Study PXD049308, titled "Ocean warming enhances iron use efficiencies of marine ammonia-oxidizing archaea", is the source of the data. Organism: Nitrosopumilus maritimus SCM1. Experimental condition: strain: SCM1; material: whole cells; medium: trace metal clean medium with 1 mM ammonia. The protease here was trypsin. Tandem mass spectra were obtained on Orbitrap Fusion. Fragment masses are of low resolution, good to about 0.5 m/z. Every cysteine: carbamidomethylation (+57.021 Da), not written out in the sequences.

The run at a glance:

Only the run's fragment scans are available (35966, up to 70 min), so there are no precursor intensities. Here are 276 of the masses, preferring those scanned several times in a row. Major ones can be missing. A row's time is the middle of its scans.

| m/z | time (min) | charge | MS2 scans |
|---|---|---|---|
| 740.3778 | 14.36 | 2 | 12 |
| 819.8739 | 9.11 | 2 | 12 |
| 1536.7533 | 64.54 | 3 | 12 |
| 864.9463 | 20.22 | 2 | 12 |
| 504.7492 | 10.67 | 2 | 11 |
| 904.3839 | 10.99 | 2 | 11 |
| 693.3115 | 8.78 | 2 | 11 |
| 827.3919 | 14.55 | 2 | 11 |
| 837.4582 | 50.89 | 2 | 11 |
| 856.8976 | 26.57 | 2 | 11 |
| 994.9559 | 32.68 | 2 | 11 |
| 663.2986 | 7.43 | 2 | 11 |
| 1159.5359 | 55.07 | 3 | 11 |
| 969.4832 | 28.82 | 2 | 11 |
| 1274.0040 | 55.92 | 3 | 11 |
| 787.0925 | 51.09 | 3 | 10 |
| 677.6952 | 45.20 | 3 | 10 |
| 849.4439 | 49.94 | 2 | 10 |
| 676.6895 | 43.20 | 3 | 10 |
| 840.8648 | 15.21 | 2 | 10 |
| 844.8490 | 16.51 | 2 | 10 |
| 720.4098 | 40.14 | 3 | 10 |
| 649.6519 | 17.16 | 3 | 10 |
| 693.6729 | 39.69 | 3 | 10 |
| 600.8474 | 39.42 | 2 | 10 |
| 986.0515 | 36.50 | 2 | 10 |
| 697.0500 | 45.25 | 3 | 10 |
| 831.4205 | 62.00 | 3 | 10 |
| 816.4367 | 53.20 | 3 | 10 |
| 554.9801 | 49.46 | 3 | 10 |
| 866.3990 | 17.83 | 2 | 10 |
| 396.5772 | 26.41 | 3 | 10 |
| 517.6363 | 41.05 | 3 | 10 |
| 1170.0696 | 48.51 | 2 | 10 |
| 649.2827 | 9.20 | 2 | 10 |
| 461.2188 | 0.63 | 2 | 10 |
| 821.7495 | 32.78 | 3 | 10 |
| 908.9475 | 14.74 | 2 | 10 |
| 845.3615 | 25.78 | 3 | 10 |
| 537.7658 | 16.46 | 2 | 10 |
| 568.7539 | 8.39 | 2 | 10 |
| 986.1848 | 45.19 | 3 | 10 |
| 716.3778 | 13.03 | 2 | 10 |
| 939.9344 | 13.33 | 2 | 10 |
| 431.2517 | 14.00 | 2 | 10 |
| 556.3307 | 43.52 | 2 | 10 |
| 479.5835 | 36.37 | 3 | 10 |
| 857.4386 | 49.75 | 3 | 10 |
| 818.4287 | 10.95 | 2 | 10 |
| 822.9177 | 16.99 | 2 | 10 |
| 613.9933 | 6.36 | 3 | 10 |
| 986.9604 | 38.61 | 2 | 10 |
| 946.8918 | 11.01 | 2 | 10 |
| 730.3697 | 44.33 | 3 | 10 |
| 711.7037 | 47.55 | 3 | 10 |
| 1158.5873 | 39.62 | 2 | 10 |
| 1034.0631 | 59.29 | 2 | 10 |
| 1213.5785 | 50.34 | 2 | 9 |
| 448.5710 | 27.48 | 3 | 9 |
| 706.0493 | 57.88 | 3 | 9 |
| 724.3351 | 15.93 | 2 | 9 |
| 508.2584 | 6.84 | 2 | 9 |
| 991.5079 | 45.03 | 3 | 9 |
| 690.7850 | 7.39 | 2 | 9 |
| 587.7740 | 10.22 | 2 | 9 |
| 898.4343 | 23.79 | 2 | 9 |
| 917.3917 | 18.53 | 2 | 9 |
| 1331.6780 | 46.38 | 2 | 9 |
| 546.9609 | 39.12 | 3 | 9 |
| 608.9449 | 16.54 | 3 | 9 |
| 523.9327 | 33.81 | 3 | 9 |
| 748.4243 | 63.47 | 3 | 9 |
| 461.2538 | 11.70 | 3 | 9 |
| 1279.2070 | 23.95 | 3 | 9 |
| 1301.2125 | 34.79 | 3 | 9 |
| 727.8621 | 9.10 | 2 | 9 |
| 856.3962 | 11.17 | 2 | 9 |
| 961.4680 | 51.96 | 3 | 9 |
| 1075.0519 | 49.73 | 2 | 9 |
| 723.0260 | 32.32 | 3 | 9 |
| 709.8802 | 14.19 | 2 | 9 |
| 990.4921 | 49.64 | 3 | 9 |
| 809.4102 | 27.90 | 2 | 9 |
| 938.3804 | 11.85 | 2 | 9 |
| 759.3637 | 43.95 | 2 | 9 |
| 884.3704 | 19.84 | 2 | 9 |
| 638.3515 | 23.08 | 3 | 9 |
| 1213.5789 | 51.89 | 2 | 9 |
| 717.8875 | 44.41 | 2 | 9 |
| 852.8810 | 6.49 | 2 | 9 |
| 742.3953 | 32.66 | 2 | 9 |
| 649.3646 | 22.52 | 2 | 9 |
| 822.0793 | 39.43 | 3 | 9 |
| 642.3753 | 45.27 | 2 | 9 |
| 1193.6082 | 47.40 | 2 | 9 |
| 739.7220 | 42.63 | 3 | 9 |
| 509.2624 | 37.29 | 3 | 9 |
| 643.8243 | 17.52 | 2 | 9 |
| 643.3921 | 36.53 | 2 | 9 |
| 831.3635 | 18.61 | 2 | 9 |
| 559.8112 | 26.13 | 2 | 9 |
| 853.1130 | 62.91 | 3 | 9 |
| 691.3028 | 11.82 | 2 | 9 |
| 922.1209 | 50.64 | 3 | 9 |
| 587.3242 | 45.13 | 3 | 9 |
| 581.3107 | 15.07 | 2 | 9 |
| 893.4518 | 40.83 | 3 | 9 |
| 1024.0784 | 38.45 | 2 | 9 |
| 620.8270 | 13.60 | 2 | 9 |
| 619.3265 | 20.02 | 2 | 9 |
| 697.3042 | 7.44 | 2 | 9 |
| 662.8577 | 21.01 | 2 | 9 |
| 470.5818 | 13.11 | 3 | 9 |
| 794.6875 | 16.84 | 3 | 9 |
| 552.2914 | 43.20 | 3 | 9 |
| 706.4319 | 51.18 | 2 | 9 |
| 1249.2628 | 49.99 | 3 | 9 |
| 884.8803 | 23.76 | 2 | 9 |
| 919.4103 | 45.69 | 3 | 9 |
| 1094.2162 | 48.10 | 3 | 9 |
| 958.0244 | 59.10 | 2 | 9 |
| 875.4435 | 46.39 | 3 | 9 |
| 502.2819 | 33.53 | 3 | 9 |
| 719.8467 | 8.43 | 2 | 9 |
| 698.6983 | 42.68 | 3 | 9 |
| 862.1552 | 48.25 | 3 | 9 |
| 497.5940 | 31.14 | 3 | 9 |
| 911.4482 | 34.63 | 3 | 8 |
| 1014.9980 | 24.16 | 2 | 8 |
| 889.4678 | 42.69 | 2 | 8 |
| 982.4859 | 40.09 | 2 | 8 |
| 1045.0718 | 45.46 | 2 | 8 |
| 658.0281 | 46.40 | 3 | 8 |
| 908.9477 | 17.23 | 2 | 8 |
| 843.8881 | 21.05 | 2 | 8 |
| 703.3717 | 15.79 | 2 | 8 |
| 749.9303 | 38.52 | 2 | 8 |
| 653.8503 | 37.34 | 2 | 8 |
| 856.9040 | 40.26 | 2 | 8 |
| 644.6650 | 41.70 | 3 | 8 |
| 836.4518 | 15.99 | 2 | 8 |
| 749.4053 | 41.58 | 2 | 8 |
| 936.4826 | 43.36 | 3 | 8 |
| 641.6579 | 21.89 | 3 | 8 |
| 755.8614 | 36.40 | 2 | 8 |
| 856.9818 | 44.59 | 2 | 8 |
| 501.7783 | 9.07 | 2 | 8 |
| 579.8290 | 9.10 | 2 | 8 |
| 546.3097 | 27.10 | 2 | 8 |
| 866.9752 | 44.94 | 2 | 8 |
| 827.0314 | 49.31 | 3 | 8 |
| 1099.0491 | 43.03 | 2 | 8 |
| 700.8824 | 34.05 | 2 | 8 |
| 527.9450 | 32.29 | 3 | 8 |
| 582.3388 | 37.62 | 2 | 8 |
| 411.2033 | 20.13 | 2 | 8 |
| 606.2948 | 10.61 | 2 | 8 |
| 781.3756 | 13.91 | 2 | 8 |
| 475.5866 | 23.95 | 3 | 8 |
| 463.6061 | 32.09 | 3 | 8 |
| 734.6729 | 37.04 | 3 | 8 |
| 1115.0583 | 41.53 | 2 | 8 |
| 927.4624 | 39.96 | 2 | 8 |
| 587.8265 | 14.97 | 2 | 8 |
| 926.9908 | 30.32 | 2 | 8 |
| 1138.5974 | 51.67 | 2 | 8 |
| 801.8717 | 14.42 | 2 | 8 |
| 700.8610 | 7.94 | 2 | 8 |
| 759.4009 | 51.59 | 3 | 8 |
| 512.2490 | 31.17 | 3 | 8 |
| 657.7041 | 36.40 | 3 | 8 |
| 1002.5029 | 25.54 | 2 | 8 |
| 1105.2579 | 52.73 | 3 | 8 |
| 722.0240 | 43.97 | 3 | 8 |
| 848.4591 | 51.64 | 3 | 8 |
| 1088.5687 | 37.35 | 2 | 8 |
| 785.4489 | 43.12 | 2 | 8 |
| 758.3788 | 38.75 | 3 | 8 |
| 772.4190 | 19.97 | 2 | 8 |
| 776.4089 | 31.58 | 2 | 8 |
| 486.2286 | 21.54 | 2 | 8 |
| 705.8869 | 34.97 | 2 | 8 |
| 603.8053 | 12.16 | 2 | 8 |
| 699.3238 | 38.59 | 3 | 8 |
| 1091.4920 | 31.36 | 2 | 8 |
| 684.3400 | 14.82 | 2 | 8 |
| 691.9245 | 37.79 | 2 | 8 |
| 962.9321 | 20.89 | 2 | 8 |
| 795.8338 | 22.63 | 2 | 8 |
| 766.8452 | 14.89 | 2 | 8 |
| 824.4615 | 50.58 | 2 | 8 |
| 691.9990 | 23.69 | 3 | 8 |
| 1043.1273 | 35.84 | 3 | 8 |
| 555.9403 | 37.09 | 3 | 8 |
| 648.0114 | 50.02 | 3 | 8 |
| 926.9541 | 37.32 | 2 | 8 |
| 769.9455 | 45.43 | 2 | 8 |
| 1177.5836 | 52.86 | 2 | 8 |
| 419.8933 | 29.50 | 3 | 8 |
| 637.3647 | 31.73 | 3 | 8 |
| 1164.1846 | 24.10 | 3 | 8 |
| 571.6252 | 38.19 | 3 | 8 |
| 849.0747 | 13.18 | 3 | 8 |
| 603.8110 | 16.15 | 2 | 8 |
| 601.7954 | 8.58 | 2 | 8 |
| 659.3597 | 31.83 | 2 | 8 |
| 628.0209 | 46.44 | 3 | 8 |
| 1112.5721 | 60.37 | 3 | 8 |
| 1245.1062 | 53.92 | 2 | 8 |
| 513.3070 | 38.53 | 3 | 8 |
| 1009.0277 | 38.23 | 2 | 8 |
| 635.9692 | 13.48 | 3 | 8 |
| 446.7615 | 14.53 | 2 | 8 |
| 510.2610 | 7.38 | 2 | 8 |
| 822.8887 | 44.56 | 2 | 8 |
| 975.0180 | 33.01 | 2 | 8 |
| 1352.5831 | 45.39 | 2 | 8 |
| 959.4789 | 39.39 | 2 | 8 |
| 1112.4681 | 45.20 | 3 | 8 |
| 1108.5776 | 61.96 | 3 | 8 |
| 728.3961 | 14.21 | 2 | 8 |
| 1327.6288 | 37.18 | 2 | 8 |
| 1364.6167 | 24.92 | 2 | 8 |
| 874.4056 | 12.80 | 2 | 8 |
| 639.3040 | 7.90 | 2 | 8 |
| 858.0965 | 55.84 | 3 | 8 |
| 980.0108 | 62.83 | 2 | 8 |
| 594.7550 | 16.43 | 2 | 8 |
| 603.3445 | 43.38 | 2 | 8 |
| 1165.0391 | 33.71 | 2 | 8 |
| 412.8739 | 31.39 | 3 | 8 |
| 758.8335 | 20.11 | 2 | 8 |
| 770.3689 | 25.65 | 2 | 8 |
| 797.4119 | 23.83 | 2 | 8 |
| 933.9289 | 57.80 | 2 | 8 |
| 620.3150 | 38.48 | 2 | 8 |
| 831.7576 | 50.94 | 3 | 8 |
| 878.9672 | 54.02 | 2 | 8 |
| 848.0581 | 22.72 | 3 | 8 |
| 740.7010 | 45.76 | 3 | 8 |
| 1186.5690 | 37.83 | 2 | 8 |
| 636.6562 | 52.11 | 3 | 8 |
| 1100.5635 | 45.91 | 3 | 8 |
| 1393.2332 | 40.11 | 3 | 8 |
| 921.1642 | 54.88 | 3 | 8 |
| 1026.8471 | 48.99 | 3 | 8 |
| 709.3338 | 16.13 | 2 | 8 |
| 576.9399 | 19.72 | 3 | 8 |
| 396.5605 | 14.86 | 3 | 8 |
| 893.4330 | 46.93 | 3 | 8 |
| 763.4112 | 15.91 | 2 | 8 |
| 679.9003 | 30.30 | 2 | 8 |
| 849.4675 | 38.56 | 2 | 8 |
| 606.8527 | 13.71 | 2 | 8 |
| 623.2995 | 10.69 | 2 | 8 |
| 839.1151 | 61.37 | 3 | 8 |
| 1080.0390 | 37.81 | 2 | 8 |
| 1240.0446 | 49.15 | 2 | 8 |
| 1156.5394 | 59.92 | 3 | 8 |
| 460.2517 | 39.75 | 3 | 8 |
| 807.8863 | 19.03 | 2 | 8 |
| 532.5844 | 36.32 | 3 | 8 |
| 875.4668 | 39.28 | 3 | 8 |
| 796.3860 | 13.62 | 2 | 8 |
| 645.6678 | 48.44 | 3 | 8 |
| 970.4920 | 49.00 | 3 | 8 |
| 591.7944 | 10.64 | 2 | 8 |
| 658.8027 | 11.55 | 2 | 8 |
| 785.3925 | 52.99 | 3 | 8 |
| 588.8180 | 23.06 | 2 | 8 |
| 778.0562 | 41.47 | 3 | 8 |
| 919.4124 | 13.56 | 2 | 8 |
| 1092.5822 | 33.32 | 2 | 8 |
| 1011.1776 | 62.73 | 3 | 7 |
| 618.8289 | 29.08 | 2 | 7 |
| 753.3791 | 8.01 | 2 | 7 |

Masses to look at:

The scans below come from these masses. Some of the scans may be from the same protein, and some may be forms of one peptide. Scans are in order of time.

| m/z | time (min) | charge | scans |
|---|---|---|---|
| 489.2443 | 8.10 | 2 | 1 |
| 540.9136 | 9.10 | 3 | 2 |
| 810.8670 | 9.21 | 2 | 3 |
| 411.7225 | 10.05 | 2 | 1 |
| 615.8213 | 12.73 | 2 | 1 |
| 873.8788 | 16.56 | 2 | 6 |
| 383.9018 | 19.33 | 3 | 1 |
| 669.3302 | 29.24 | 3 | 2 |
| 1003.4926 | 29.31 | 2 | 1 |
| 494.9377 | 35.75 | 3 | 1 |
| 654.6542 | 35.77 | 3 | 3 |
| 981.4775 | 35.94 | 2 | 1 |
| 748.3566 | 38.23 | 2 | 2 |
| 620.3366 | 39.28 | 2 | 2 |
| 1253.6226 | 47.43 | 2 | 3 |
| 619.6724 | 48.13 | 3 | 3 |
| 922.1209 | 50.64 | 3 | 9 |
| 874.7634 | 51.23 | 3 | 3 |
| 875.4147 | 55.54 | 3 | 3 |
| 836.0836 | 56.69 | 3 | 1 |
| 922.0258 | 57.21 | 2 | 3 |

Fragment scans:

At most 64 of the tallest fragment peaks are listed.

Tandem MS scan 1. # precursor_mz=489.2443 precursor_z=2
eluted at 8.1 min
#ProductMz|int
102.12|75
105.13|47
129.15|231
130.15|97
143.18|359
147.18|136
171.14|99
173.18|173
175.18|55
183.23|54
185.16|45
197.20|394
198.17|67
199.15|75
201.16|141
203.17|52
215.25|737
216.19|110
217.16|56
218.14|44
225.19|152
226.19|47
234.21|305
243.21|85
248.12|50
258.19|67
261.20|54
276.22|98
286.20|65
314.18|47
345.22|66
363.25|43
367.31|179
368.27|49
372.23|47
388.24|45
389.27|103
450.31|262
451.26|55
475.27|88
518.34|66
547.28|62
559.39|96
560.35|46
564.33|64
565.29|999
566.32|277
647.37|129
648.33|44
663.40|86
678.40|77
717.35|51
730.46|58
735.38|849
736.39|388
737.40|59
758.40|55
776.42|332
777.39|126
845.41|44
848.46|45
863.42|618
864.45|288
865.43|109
Proposed peptides: {"EIGIDSESK": "98%"}
Annotation:
565.29: y5
735.38: y7
215.25: a2
736.39: y7 isotope
234.21: y2
566.32: y5 isotope
450.31: y4
129.15: y1-H2O
225.19: b2-H2O
147.18: y1
243.21: b2
678.40: y6
102.12: a1
345.22: y3-H2O
547.28: y5-H2O
451.26: y4 isotope
717.35: y7-H2O
848.46: y8
363.25: y3

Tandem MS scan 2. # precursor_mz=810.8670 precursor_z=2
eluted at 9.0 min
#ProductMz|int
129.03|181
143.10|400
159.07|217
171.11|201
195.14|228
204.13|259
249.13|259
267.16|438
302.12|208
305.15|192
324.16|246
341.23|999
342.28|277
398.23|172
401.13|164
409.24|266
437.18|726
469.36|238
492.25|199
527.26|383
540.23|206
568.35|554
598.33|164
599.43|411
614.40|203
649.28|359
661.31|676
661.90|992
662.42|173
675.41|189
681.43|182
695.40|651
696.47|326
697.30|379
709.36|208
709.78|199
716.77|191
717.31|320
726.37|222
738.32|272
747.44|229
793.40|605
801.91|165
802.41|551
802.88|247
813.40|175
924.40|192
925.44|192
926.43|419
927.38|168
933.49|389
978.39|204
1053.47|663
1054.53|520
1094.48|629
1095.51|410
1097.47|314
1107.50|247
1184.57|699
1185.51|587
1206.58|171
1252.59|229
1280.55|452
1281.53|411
Proposed peptides: {"AVEHMEDNPAWHGK": "99%"}
Annotation:
341.23: y3
437.18: b4
1184.57: y10
661.31: y11^2+
1053.47: y9
695.40: y6
1094.48: b10
1185.51: y10 isotope
568.35: b5
1054.53: y9 isotope
1280.55: b11
926.43: b8
1281.53: b11 isotope
1095.51: b10 isotope
143.10: a2
527.26: y4
697.30: b6
696.47: y6 isotope
409.24: a4
204.13: y2
324.16: y3-NH3
1252.59: a11
159.07: immonium W
709.36: b12^2+
540.23: a5
171.11: b2
924.40: y8
129.03: y1-H2O
927.38: b8 isotope
801.91: precursor-H2O^2+
598.33: y5

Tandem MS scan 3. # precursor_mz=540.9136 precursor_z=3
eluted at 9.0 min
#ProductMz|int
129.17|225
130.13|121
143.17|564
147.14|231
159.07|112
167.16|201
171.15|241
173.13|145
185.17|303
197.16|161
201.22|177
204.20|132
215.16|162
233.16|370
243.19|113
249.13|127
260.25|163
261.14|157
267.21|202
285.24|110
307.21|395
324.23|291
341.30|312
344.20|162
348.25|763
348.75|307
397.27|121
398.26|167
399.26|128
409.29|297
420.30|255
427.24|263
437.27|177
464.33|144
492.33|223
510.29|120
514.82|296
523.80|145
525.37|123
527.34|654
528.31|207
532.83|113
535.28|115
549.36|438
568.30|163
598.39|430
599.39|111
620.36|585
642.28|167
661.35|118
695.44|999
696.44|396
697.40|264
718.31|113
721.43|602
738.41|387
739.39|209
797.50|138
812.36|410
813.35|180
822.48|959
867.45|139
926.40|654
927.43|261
Same neutral mass as scan 2, in a different charge state and at about the same time. Shared peaks include scan 2's b5, b8, y2, y3, y4, y5, y6 and y11^2+.
Proposed peptides: {"AVEHMEDNPAWHGK": "99%"}
Annotation:
695.44: y6
348.25: y6^2+
527.34: y4
926.40: b8
143.17: a2
598.39: y5
812.36: b7
696.44: y6 isotope
341.30: y3
409.29: a4
324.23: y3-NH3
927.43: b8 isotope
171.15: b2
147.14: y1
129.17: y1-H2O
528.31: y4 isotope
813.35: b7 isotope
437.27: b4
568.30: b5
204.20: y2
510.29: y4-NH3
661.35: y11^2+
535.28: precursor-H2O^3+
159.07: immonium W
599.39: y5 isotope

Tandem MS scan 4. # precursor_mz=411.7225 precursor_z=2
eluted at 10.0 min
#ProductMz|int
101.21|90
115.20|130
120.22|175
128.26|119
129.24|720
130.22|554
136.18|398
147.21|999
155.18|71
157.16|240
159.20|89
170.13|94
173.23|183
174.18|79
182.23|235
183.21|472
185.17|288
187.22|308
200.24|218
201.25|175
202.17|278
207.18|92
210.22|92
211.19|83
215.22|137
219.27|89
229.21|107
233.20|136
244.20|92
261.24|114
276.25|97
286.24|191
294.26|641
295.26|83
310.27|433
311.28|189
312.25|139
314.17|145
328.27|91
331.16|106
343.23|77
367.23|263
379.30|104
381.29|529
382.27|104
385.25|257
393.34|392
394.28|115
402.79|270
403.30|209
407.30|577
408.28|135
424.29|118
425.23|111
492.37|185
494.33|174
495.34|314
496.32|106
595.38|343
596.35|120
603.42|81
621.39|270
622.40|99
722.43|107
Proposed peptides: {"SNEVVFK": "99%"}
Annotation:
147.21: y1
129.24: y1-H2O
294.26: y2
393.34: y3
185.17: b2-NH3
202.17: b2
621.39: y5
402.79: precursor-H2O^2+
492.37: y4
120.22: immonium F
314.17: b3-NH3
394.28: y3 isotope
331.16: b3
622.40: y5 isotope
276.25: y2-H2O
603.42: y5-H2O

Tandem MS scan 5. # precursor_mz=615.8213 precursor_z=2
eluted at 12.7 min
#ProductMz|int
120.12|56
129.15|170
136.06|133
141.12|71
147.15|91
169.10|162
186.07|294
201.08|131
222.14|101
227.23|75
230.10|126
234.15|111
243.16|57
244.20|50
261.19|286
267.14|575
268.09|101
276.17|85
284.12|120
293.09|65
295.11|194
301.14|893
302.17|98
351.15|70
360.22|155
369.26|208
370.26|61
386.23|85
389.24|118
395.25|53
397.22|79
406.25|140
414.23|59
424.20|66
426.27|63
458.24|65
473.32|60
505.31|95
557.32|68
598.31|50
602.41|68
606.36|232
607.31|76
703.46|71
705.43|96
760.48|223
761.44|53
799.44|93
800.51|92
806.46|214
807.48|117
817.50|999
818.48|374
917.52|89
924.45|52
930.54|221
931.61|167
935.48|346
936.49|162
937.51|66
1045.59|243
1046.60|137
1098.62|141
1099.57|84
Proposed peptides: {"ANDLGGTELVNK": "99%"}
Annotation:
817.50: y8
301.14: b3
818.48: y8 isotope
186.07: b2
261.19: y2
1045.59: y10
760.48: y7
930.54: y9
129.15: y1-H2O
931.61: y9 isotope
169.10: b2-NH3
360.22: y3
1046.60: y10 isotope
284.12: b3-NH3
799.44: y8-H2O
147.15: y1
386.23: a4
397.22: b4-NH3
703.46: y6
602.41: y5
473.32: y4
414.23: b4
243.16: y2-H2O
761.44: y7 isotope

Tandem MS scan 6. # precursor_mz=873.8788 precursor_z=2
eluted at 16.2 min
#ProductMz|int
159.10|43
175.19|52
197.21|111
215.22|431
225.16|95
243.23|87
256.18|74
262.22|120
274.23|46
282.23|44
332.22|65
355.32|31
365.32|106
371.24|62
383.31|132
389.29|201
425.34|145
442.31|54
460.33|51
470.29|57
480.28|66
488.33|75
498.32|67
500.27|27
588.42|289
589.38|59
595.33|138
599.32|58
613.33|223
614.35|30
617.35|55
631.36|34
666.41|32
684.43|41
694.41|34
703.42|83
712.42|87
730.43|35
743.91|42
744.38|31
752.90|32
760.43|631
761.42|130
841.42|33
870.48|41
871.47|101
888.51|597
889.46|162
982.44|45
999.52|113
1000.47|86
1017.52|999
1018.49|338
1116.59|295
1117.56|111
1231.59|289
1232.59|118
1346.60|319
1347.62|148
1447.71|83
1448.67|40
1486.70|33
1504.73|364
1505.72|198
Proposed peptides: {"EIGTDDVEQGDYYSR": "99%"}
Annotation:
1017.52: y8
760.43: y6
888.51: y7
215.22: a2
1504.73: y13
1018.49: y8 isotope
1346.60: y11
1116.59: y9
588.42: y4
1231.59: y10
613.33: b6-H2O
1505.72: y13 isotope
889.46: y7 isotope
1347.62: y11 isotope
425.34: y3
383.31: b4-H2O
761.42: y6 isotope
262.22: y2
1232.59: y10 isotope
999.52: y8-H2O
1117.56: y9 isotope
871.47: y7-NH3
225.16: b2-H2O
243.23: b2
712.42: b7-H2O
703.42: y5
1447.71: y12
488.33: a5
498.32: b5-H2O
589.38: y4 isotope
175.19: y1
282.23: b3-H2O
743.91: y13-H2O^2+
870.48: y7-H2O
1448.67: y12 isotope
730.43: b7
631.36: b6
841.42: b8-H2O
1486.70: y13-H2O
752.90: y13^2+
500.27: y8-H2O^2+

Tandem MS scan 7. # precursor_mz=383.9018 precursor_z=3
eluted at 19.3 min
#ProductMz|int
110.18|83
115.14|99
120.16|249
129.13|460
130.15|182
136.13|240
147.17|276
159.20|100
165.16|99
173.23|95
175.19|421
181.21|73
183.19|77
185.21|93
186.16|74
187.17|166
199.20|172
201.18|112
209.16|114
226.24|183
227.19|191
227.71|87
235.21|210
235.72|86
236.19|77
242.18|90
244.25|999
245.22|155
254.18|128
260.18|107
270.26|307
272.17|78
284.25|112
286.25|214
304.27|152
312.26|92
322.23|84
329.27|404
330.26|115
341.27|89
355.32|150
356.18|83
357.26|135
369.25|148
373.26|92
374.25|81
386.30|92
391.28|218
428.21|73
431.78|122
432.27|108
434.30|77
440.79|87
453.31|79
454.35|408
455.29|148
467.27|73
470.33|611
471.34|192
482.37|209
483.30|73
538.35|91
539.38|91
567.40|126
Proposed peptides: {"IKDLPIPEPK": "99%"}
Annotation:
244.25: y2
470.33: y4 or b4
129.13: y1-H2O
329.27: a3
147.17: y1
357.26: b3
567.40: b5
284.25: b5^2+
373.26: y3
242.18: b2
235.72: b4^2+ or y4^2+

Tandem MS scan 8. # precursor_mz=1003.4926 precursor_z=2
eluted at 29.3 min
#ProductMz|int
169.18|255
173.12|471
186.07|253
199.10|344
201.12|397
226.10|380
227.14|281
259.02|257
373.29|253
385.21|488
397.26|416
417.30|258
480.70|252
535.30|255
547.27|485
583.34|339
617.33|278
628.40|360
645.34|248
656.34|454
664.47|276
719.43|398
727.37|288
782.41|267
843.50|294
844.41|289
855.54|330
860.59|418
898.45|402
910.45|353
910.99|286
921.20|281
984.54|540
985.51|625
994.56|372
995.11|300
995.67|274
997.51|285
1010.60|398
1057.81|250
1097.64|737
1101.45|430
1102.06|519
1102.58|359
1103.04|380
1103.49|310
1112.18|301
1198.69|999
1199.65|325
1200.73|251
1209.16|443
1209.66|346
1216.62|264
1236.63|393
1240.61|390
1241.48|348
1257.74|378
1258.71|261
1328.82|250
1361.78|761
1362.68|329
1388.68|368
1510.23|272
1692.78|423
Proposed peptides: {"SIIDSEYTLEQAAEAHTK": "99%"}
Annotation:
1198.69: y11
1361.78: y12
1097.64: y10
984.54: y9
385.21: y3
173.12: a2
656.34: y6
1692.78: y15
201.12: b2
994.56: precursor-H2O^2+
855.54: y8
1362.68: y12 isotope
1199.65: y11 isotope
727.37: y7
617.33: a6
645.34: b6

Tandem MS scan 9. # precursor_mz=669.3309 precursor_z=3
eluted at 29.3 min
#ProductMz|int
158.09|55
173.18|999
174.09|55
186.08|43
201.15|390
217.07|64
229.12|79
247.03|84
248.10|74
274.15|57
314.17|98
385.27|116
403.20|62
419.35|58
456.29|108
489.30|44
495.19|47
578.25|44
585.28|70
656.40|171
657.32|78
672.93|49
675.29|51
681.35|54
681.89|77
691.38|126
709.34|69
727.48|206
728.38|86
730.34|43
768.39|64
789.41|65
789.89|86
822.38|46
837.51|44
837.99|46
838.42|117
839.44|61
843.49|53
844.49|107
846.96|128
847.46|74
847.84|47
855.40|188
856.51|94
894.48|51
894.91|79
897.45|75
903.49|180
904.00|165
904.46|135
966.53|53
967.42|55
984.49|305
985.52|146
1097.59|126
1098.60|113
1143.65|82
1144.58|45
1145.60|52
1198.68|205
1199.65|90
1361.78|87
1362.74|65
Same neutral mass as scan 8, in a different charge state and at about the same time. Recurring here: scan 8's y3, y6, y7, y8, y9, y10, y11 and y12.
Proposed peptides: {"SIIDSEYTLEQAAEAHTK": "99%"}
Annotation:
173.18: a2
201.15: b2
984.49: y9
727.48: y7
1198.68: y11
855.40: y8
903.49: y16^2+
656.40: y6
985.52: y9 isotope
846.96: y15^2+
1097.59: y10
838.42: y8-NH3 or y15-NH3^2+
385.27: y3
456.29: y4
314.17: b3
856.51: y8 isotope
1199.65: y11 isotope
1361.78: y12
728.38: y7 isotope
657.32: y6 isotope
585.28: y5
709.34: y7-H2O
1362.74: y12 isotope
789.41: y14^2+
681.35: y12^2+
966.53: y9-H2O
894.48: y16-H2O^2+
837.99: y15-H2O^2+
837.51: y8-H2O

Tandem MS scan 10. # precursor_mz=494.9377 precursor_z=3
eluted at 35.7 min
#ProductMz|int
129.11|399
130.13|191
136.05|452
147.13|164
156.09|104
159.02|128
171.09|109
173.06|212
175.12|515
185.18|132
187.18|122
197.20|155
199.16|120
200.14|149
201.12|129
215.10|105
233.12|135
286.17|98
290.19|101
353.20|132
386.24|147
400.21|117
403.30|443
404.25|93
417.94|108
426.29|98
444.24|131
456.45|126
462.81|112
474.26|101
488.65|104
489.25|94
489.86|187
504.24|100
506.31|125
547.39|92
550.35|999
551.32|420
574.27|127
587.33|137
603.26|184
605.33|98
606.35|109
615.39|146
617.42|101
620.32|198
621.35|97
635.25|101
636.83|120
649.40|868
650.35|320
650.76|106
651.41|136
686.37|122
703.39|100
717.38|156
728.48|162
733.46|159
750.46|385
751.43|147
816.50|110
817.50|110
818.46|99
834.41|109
Proposed peptides: {"YKVDNLTVFLDR": "99%"}
Annotation:
550.35: y4
649.40: y5
175.12: y1
136.05: immonium Y
403.30: y3
551.32: y4 isotope
750.46: y6
650.35: y5 isotope
620.32: b5
733.46: b6
751.43: y6 isotope
386.24: y3-NH3
506.31: b4
816.50: b7-H2O
834.41: b7
417.94: b7^2+
290.19: y2
621.35: b5 isotope
404.25: y3 isotope

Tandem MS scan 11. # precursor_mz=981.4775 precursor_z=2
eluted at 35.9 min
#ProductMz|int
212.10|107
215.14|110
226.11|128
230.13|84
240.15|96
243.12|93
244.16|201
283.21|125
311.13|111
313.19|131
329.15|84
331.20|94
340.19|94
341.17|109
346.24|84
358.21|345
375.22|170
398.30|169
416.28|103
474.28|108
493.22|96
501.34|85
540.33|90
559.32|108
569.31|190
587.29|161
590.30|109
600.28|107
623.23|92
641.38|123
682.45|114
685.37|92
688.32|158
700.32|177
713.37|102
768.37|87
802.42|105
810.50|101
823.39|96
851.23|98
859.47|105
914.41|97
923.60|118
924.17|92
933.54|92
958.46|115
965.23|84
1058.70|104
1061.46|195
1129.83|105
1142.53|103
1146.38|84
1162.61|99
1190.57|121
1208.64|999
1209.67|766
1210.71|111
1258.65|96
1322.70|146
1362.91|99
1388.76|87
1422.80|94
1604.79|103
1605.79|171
Proposed peptides: {"ADYIHLDVMDGQFVPNK": "90%"}
Annotation:
358.21: y3
244.16: y2-NH3
587.29: y5-NH3 or b10^2+
341.17: y3-NH3
600.28: b5
1604.79: b14
713.37: b6
810.50: b7-H2O
1362.91: y12
340.19: y3-H2O
243.12: y2-H2O
685.37: a6

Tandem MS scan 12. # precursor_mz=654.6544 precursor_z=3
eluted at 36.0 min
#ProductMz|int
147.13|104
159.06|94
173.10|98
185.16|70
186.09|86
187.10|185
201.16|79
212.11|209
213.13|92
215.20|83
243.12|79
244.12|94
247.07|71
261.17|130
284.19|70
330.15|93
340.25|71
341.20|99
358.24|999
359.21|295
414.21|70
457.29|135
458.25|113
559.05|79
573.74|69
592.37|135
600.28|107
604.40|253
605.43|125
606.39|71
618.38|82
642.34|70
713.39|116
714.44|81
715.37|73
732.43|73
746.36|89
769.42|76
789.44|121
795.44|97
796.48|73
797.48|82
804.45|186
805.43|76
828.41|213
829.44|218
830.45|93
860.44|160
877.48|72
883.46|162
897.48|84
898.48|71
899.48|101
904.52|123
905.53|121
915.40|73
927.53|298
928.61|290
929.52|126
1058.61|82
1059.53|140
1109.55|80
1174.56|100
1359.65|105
Same neutral mass as scan 11, at another charge and at about the same time. The peaks in common include scan 11's b5, b6 and y3.
Proposed peptides: {"ADYIHLDVMDGQFVPNK": "99%"}
Annotation:
358.24: y3
927.53: b8
359.21: y3 isotope
604.40: y5
828.41: b7
187.10: b2
457.29: y4
261.17: y2
605.43: y5 isotope
904.52: y8
789.44: y7
713.39: b6
600.28: b5
147.13: y1
899.48: b16-H2O^2+ or a8
341.20: y3-NH3
159.06: a2
244.12: y2-NH3
1058.61: b9
243.12: y2-H2O
732.43: y6
340.25: y3-H2O

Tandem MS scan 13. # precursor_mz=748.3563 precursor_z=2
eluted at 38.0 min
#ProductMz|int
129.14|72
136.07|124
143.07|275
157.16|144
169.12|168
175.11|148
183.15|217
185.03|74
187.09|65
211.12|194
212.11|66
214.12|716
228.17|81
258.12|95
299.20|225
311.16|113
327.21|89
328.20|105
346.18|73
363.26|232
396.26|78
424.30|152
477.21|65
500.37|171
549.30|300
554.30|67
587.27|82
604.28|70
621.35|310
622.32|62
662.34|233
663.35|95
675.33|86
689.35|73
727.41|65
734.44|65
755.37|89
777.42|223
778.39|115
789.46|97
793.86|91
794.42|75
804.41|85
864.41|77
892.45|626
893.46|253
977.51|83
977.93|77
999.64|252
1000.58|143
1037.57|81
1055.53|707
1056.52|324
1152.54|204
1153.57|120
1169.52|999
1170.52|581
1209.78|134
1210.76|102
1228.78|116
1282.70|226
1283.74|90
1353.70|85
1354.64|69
Proposed peptides: {"AAALNYDDIWGMR": "99%"}
Annotation:
1169.52: y9
214.12: b3
1055.53: y8
892.45: y7
1170.52: y9 isotope
1056.52: y8 isotope
549.30: y4
143.07: b2
893.46: y7 isotope
662.34: y5
363.26: y3
1282.70: y10
299.20: a4
777.42: y6
1152.54: y9-NH3
424.30: b5-NH3
175.11: y1
157.16: y1-H2O
136.07: immonium Y
1153.57: y9-NH3 isotope
778.39: y6 isotope
663.35: y5 isotope
1283.74: y10 isotope
327.21: b4
1353.70: y11
587.27: b6-NH3
1037.57: y8-H2O
346.18: y3-NH3
604.28: b6
1354.64: y11 isotope

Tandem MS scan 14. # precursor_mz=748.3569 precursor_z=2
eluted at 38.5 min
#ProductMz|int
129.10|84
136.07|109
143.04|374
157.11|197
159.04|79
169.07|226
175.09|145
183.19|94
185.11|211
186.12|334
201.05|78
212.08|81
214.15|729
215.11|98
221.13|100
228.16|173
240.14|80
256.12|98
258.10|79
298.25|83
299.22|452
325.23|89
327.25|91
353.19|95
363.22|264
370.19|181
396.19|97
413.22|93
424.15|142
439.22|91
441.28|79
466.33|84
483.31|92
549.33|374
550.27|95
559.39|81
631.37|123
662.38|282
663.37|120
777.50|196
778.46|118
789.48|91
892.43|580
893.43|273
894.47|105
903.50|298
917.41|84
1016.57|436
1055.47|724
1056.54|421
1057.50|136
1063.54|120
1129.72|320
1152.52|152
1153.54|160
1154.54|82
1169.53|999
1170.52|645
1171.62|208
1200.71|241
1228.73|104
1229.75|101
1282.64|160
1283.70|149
The same precursor as scan 13. The peaks in common include that scan's y3, y4, y5, y6, y7, y8, y9 and y10.
Proposed peptides: {"AAALNYDDIWGMR": "99%"}
Annotation:
1169.53: y9
214.15: b3
1055.47: y8
1170.52: y9 isotope
892.43: y7
299.22: a4
1056.54: y8 isotope
549.33: y4
143.04: b2
186.12: a3
662.38: y5
893.43: y7 isotope
363.22: y3
157.11: y1-H2O
777.50: y6
1282.64: y10
1152.52: y9-NH3
1283.70: y10 isotope
175.09: y1
663.37: y5 isotope
778.46: y6 isotope
136.07: immonium Y
550.27: y4 isotope
413.22: a5
327.25: b4
441.28: b5
159.04: immonium W

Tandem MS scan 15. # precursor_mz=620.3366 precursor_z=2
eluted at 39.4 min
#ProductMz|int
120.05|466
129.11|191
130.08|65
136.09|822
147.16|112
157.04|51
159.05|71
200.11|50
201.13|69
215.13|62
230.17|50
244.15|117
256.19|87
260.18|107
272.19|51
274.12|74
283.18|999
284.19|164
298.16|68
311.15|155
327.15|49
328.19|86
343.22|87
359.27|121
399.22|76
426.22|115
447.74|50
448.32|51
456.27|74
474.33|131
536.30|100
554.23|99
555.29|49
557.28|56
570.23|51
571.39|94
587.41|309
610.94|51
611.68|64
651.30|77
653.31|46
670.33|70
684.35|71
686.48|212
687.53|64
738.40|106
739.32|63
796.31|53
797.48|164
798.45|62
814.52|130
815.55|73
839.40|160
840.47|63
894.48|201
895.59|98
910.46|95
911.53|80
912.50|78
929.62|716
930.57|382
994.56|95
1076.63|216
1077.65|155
Proposed peptides: {"YFDQVIDVLK": "99%"}
Annotation:
283.18: a2
929.62: y8
120.05: immonium F
930.57: y8 isotope
587.41: y5
1076.63: y9
686.48: y6
129.11: y1-H2O
797.48: y7-NH3
311.15: b2
1077.65: y9 isotope
474.33: y4
814.52: y7
359.27: y3
426.22: b3
147.16: y1
260.18: y2
738.40: a6
536.30: b4-H2O
554.23: b4
815.55: y7 isotope
687.53: y6 isotope
798.45: y7-NH3 isotope
653.31: b5

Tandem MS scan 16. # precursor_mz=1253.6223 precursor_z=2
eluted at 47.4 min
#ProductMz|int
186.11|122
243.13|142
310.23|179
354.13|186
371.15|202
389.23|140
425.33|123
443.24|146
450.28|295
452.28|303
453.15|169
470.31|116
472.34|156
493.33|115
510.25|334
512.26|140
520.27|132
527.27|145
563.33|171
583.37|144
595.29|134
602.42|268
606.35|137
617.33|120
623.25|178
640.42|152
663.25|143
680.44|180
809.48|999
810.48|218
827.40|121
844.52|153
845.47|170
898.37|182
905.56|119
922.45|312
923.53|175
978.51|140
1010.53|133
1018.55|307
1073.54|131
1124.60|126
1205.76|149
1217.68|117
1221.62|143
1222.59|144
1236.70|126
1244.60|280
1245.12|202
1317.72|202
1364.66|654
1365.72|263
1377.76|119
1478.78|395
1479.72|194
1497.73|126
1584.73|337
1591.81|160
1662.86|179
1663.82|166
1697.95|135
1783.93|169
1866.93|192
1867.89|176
Proposed peptides: {"QNQVGIGFAINPDTELPEWSYK": "99%"}
Annotation:
809.48: y6
1364.66: y11
1478.78: y12
1584.73: b15
510.25: b5-NH3
922.45: y7
452.28: b4-H2O
1244.60: precursor-H2O^2+
1365.72: y11 isotope
810.48: y6 isotope
371.15: b3
1479.72: y12 isotope
1866.93: y16
354.13: b3-NH3
680.44: b7-NH3
310.23: y2
1662.86: y14
623.25: b6-NH3
1867.89: y16 isotope
923.53: y7 isotope
1663.82: y14 isotope
1591.81: y13
844.52: b8
640.42: b6
527.27: b5
1222.59: b12-NH3
583.37: y4
1221.62: b12-H2O
243.13: b2
1697.95: b16
1010.53: b10-H2O
1124.60: b11-H2O
827.40: b8-NH3
905.56: y15^2+ or y7-NH3
470.31: b4

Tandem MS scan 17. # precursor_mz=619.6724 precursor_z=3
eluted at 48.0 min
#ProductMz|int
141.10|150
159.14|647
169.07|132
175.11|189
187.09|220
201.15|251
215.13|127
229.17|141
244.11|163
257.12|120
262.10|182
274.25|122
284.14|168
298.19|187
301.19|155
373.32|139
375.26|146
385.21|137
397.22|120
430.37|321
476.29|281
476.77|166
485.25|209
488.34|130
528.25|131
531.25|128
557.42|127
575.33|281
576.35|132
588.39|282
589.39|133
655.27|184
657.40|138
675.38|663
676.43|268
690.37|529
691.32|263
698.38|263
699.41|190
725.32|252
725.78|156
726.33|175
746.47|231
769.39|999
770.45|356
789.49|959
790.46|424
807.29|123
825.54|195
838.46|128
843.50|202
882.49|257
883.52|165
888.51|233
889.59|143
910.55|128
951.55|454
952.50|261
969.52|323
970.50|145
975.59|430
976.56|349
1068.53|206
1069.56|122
Proposed peptides: {"EDRPSIALSVVDSLIDK": "99%"}
Annotation:
769.39: b7
789.49: y7
690.37: y6
951.55: b9-H2O
975.59: y9
790.46: y7 isotope
770.45: b7 isotope
969.52: b9
476.29: b9-H2O^2+
575.33: y5
698.38: b6
691.32: y6 isotope
952.50: b9-H2O isotope
882.49: b8
201.15: b3^2+
888.51: y8
485.25: b9^2+
1068.53: b10
262.10: y2
883.52: b8 isotope
244.11: y2-H2O
375.26: y3
970.50: b9 isotope
889.59: y8 isotope
385.21: b7^2+
576.35: y5 isotope
488.34: y4
807.29: y15^2+
1069.56: b10 isotope

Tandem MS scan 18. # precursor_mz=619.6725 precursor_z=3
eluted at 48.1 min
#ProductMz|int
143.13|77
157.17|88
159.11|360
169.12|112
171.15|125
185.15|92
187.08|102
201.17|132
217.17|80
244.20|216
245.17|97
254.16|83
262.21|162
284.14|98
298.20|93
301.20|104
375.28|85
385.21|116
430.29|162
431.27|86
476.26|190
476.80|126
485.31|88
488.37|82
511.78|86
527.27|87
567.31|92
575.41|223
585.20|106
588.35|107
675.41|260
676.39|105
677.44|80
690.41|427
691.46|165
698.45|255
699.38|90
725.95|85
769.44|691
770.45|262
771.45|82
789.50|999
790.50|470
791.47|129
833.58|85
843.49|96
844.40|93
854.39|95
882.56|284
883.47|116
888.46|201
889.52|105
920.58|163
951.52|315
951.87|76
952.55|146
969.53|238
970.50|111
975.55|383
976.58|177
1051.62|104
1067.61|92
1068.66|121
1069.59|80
The same precursor as scan 17 and at about the same time. Recurring here: that scan's b10, y2, y3, y4, y5, y6, y7 and y9.
Proposed peptides: {"EDRPSIALSVVDSLIDK": "99%"}
Annotation:
789.50: y7
769.44: b7
790.50: y7 isotope
690.41: y6
975.55: y9
951.52: b9-H2O
882.56: b8
770.45: b7 isotope
698.45: b6
969.53: b9
575.41: y5
244.20: y2-H2O
476.26: b9-H2O^2+
976.58: y9 isotope
691.46: y6 isotope
262.21: y2
201.17: b3^2+
1068.66: b10
385.21: b7^2+
883.47: b8 isotope
970.50: b9 isotope
567.31: b5-H2O
699.38: b6 isotope
485.31: b9^2+
375.28: y3
488.37: y4
1069.59: b10 isotope
217.17: a2

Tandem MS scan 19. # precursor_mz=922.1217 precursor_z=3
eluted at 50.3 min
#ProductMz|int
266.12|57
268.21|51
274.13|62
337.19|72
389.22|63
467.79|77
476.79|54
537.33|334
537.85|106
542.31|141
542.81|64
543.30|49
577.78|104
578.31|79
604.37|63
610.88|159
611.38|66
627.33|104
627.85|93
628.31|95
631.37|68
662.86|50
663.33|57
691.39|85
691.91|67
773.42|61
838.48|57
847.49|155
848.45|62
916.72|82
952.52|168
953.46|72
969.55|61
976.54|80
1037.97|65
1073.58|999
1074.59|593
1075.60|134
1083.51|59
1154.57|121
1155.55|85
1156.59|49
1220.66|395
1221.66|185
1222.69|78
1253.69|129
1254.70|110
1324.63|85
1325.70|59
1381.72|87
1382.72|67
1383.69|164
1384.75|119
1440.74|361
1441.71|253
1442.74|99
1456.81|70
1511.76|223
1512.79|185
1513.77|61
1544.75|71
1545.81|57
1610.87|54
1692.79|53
Proposed peptides: {"GHAAPGLFSNMAVAGYFPESELETLR": "99%"}
Annotation:
1073.58: y9
1074.59: y9 isotope
1220.66: y10
1440.74: y12
537.33: y9^2+
1441.71: y12 isotope
1511.76: y13
1512.79: y13 isotope
1221.66: y10 isotope
952.52: b10
1383.69: y11
610.88: y10^2+
847.49: y7
542.31: b11^2+
1253.69: b13
1154.57: b12
1384.75: y11 isotope
1254.70: b13 isotope
577.78: b12^2+
627.33: b13^2+
1381.72: b15
1155.55: b12 isotope
1324.63: b14
691.39: b15^2+
976.54: y8
337.19: b4
953.46: b10 isotope
1544.75: b16
631.37: y5
1382.72: b15 isotope
604.37: b7
389.22: y3
848.45: y7 isotope
1325.70: b14 isotope
1083.51: b11
838.48: b9
266.12: b3
1545.81: b16 isotope
476.79: b10^2+
1610.87: y14
662.86: b14^2+

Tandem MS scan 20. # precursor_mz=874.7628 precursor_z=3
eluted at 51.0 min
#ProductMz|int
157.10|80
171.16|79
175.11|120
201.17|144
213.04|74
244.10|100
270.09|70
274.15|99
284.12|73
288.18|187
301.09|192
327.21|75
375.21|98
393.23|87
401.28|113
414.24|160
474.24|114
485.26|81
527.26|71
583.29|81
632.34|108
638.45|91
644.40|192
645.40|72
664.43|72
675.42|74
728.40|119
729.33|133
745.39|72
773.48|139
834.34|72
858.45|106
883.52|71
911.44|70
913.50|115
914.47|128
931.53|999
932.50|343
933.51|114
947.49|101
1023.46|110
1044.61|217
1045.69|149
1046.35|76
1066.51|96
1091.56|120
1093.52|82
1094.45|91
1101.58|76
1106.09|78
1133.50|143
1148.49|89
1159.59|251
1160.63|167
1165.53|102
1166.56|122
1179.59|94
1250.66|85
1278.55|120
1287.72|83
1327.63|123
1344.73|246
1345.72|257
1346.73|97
Proposed peptides: {"ESGFPDNSIFAIGQDLGTENEIIR": "99%"}
Annotation:
931.53: y8
932.50: y8 isotope
1345.72: y12 isotope
1159.59: y10
1344.73: y12
1044.61: y9
644.40: y5
288.18: y2
1160.63: y10 isotope
1045.69: y9 isotope
201.17: y3^2+
773.48: y6
729.33: b7-H2O or y13^2+
914.47: y8-NH3
1327.63: y12-NH3
1278.55: b12
175.11: y1
913.50: y8-H2O
474.24: b9^2+
401.28: y3
1165.53: b11
947.49: b9
274.15: b3
1066.51: a10
1094.45: b10
1148.49: b11-NH3
393.23: a4
1287.72: y11
583.29: b11^2+
157.10: y1-H2O
1101.58: y20^2+
834.34: b8
645.40: y5 isotope

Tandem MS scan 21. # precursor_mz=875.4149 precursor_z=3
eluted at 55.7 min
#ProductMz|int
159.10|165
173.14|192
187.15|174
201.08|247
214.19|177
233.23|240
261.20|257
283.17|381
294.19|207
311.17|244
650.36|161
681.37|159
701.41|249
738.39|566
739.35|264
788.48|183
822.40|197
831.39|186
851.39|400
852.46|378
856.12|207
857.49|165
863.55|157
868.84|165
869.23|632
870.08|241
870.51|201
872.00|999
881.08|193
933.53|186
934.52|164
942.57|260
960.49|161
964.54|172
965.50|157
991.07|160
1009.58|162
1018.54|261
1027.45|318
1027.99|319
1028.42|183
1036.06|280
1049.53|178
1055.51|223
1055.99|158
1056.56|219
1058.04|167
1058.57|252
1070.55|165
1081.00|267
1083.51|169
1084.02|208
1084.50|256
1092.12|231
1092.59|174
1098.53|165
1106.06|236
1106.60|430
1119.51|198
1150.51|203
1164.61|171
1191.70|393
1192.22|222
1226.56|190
Proposed peptides: {"ATNTAGSGHPGGSFSMAEILGCLFNK": "90%"}
Annotation:
738.39: y6
851.39: y7
739.35: y6 isotope
261.20: y2
1119.51: y22^2+
173.14: b2
1226.56: y24^2+
933.53: b11-H2O
964.54: y8
1164.61: y10
1083.51: y21^2+
681.37: y5

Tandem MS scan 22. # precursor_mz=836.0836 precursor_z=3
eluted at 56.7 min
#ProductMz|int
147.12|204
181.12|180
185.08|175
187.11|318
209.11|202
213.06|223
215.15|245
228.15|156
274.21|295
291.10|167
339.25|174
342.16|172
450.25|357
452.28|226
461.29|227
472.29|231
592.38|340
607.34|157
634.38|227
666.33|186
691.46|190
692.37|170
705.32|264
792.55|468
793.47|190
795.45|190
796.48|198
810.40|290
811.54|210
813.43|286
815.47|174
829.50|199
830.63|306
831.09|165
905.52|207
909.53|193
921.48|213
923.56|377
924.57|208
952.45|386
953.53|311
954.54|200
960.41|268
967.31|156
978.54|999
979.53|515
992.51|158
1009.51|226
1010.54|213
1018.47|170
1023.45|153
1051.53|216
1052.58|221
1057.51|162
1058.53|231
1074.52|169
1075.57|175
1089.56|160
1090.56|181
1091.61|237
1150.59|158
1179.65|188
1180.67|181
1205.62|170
Proposed peptides: {"QNQVGIGFAINPDTELPEWSYK": "55%"}
Annotation:
215.15: a2
634.38: y10^2+
452.28: b4-H2O
1051.53: y8
905.52: y15^2+ or y7-NH3
147.12: y1
796.48: y13^2+

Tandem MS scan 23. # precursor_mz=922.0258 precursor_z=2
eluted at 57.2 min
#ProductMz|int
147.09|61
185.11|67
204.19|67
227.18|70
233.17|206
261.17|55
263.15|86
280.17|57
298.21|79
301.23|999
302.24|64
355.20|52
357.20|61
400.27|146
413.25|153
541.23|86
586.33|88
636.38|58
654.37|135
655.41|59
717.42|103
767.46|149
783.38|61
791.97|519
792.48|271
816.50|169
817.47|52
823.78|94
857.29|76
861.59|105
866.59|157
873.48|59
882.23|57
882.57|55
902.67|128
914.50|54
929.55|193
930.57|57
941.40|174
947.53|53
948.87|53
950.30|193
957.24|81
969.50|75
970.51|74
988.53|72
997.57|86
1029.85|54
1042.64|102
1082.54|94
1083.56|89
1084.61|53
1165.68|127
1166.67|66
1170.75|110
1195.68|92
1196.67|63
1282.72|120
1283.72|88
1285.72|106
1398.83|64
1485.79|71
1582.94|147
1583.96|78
Proposed peptides: {"FIPSLDQLIVMSVVPGK": "99%"}
Annotation:
301.23: y3
791.97: y15^2+
233.17: a2
929.55: y9
816.50: y8
1582.94: y15
400.27: y4
1170.75: y11
1285.72: y12
717.42: y7
1042.64: y10
586.33: y6
1583.96: y15 isotope
1485.79: y14
204.19: y2
1398.83: y13
783.38: b7-H2O
147.09: y1
930.57: y9 isotope
261.17: b2
914.50: b8
817.47: y8 isotope

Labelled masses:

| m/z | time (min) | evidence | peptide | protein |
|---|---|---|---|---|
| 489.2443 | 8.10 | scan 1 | EIGIDSESK | Uncharacterized protein (A9A3K6) |
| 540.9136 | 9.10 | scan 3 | AVEHMEDNPAWHGK | Ribulose-phosphate 3-epimerase (A9A411) |
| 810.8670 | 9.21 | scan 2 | AVEHMEDNPAWHGK | Ribulose-phosphate 3-epimerase (A9A411) |
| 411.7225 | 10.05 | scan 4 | SNEVVFK | Alcohol dehydrogenase zinc-binding domain protein (A9A5Y3) |
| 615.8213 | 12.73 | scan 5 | ANDLGGTELVNK | Ribulose-phosphate 3-epimerase (A9A411) |
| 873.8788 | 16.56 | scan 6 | EIGTDDVEQGDYYSR | Uncharacterized protein (A9A3K6) |
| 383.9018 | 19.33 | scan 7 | IKDLPIPEPK | Alcohol dehydrogenase zinc-binding domain protein (A9A5Y3) |
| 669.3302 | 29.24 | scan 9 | SIIDSEYTLEQAAEAHTK | Alcohol dehydrogenase zinc-binding domain protein (A9A5Y3) |
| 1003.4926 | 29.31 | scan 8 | SIIDSEYTLEQAAEAHTK | Alcohol dehydrogenase zinc-binding domain protein (A9A5Y3) |
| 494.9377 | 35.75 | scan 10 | YKVDNLTVFLDR | Ribulose-phosphate 3-epimerase (A9A411) |
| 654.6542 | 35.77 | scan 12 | ADYIHLDVMDGQFVPNK | Ribulose-phosphate 3-epimerase (A9A411) |
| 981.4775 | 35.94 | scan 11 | ADYIHLDVMDGQFVPNK | Ribulose-phosphate 3-epimerase (A9A411) |
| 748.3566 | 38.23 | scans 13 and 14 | AAALNYDDIWGMR | Alcohol dehydrogenase zinc-binding domain protein (A9A5Y3) |
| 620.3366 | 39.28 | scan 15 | YFDQVIDVLK | Precorrin-2 C20-methyltransferase (A9A549) |
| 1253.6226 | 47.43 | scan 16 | QNQVGIGFAINPDTELPEWSYK | Ribulose-phosphate 3-epimerase (A9A411) |
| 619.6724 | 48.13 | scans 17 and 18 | EDRPSIALSVVDSLIDK | Precorrin-2 C20-methyltransferase (A9A549) |
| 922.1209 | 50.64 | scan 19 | GHAAPGLFSNMAVAGYFPESELETLR | Ribulose-phosphate 3-epimerase (A9A411) |
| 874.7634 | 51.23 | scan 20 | ESGFPDNSIFAIGQDLGTENEIIR | Precorrin-2 C20-methyltransferase (A9A549) |
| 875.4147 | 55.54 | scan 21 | ATNTAGSGHPGGSFSMAEILGCLFNK | Ribulose-phosphate 3-epimerase (A9A411) |
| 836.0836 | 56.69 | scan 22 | QNQVGIGFAINPDTELPEWSYK (uncertain) | Ribulose-phosphate 3-epimerase (A9A411), if the peptide is right |
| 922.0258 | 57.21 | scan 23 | FIPSLDQLIVMSVVPGK | Ribulose-phosphate 3-epimerase (A9A411) |

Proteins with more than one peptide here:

- Scans 1 and 6: 2 peptides of Uncharacterized protein (Nmar_1042, A9A3K6). These scans cover residues 24-47 of its 78 residues.
- Scans 2, 3, 5, 10, 11, 12, 16, 19, 21 and 23: 8 peptides of Ribulose-phosphate 3-epimerase (Nmar_0299, A9A411). These scans cover residues 22-47, 69-94, 165-176, 260-273, 317-333, 396-434 and 520-531 of its 555 residues. Scan 22 may belong here too.
- Scans 4, 7, 8, 9, 13 and 14: 4 peptides of Alcohol dehydrogenase zinc-binding domain protein (Nmar_1565, A9A5Y3). These scans cover residues 25-41, 44-56 and 328-345 of its 361 residues.
- Scans 15, 17, 18 and 20: 3 peptides of Precorrin-2 C20-methyltransferase (Nmar_0058, A9A549). These scans cover residues 38-54 and 182-215 of its 240 residues.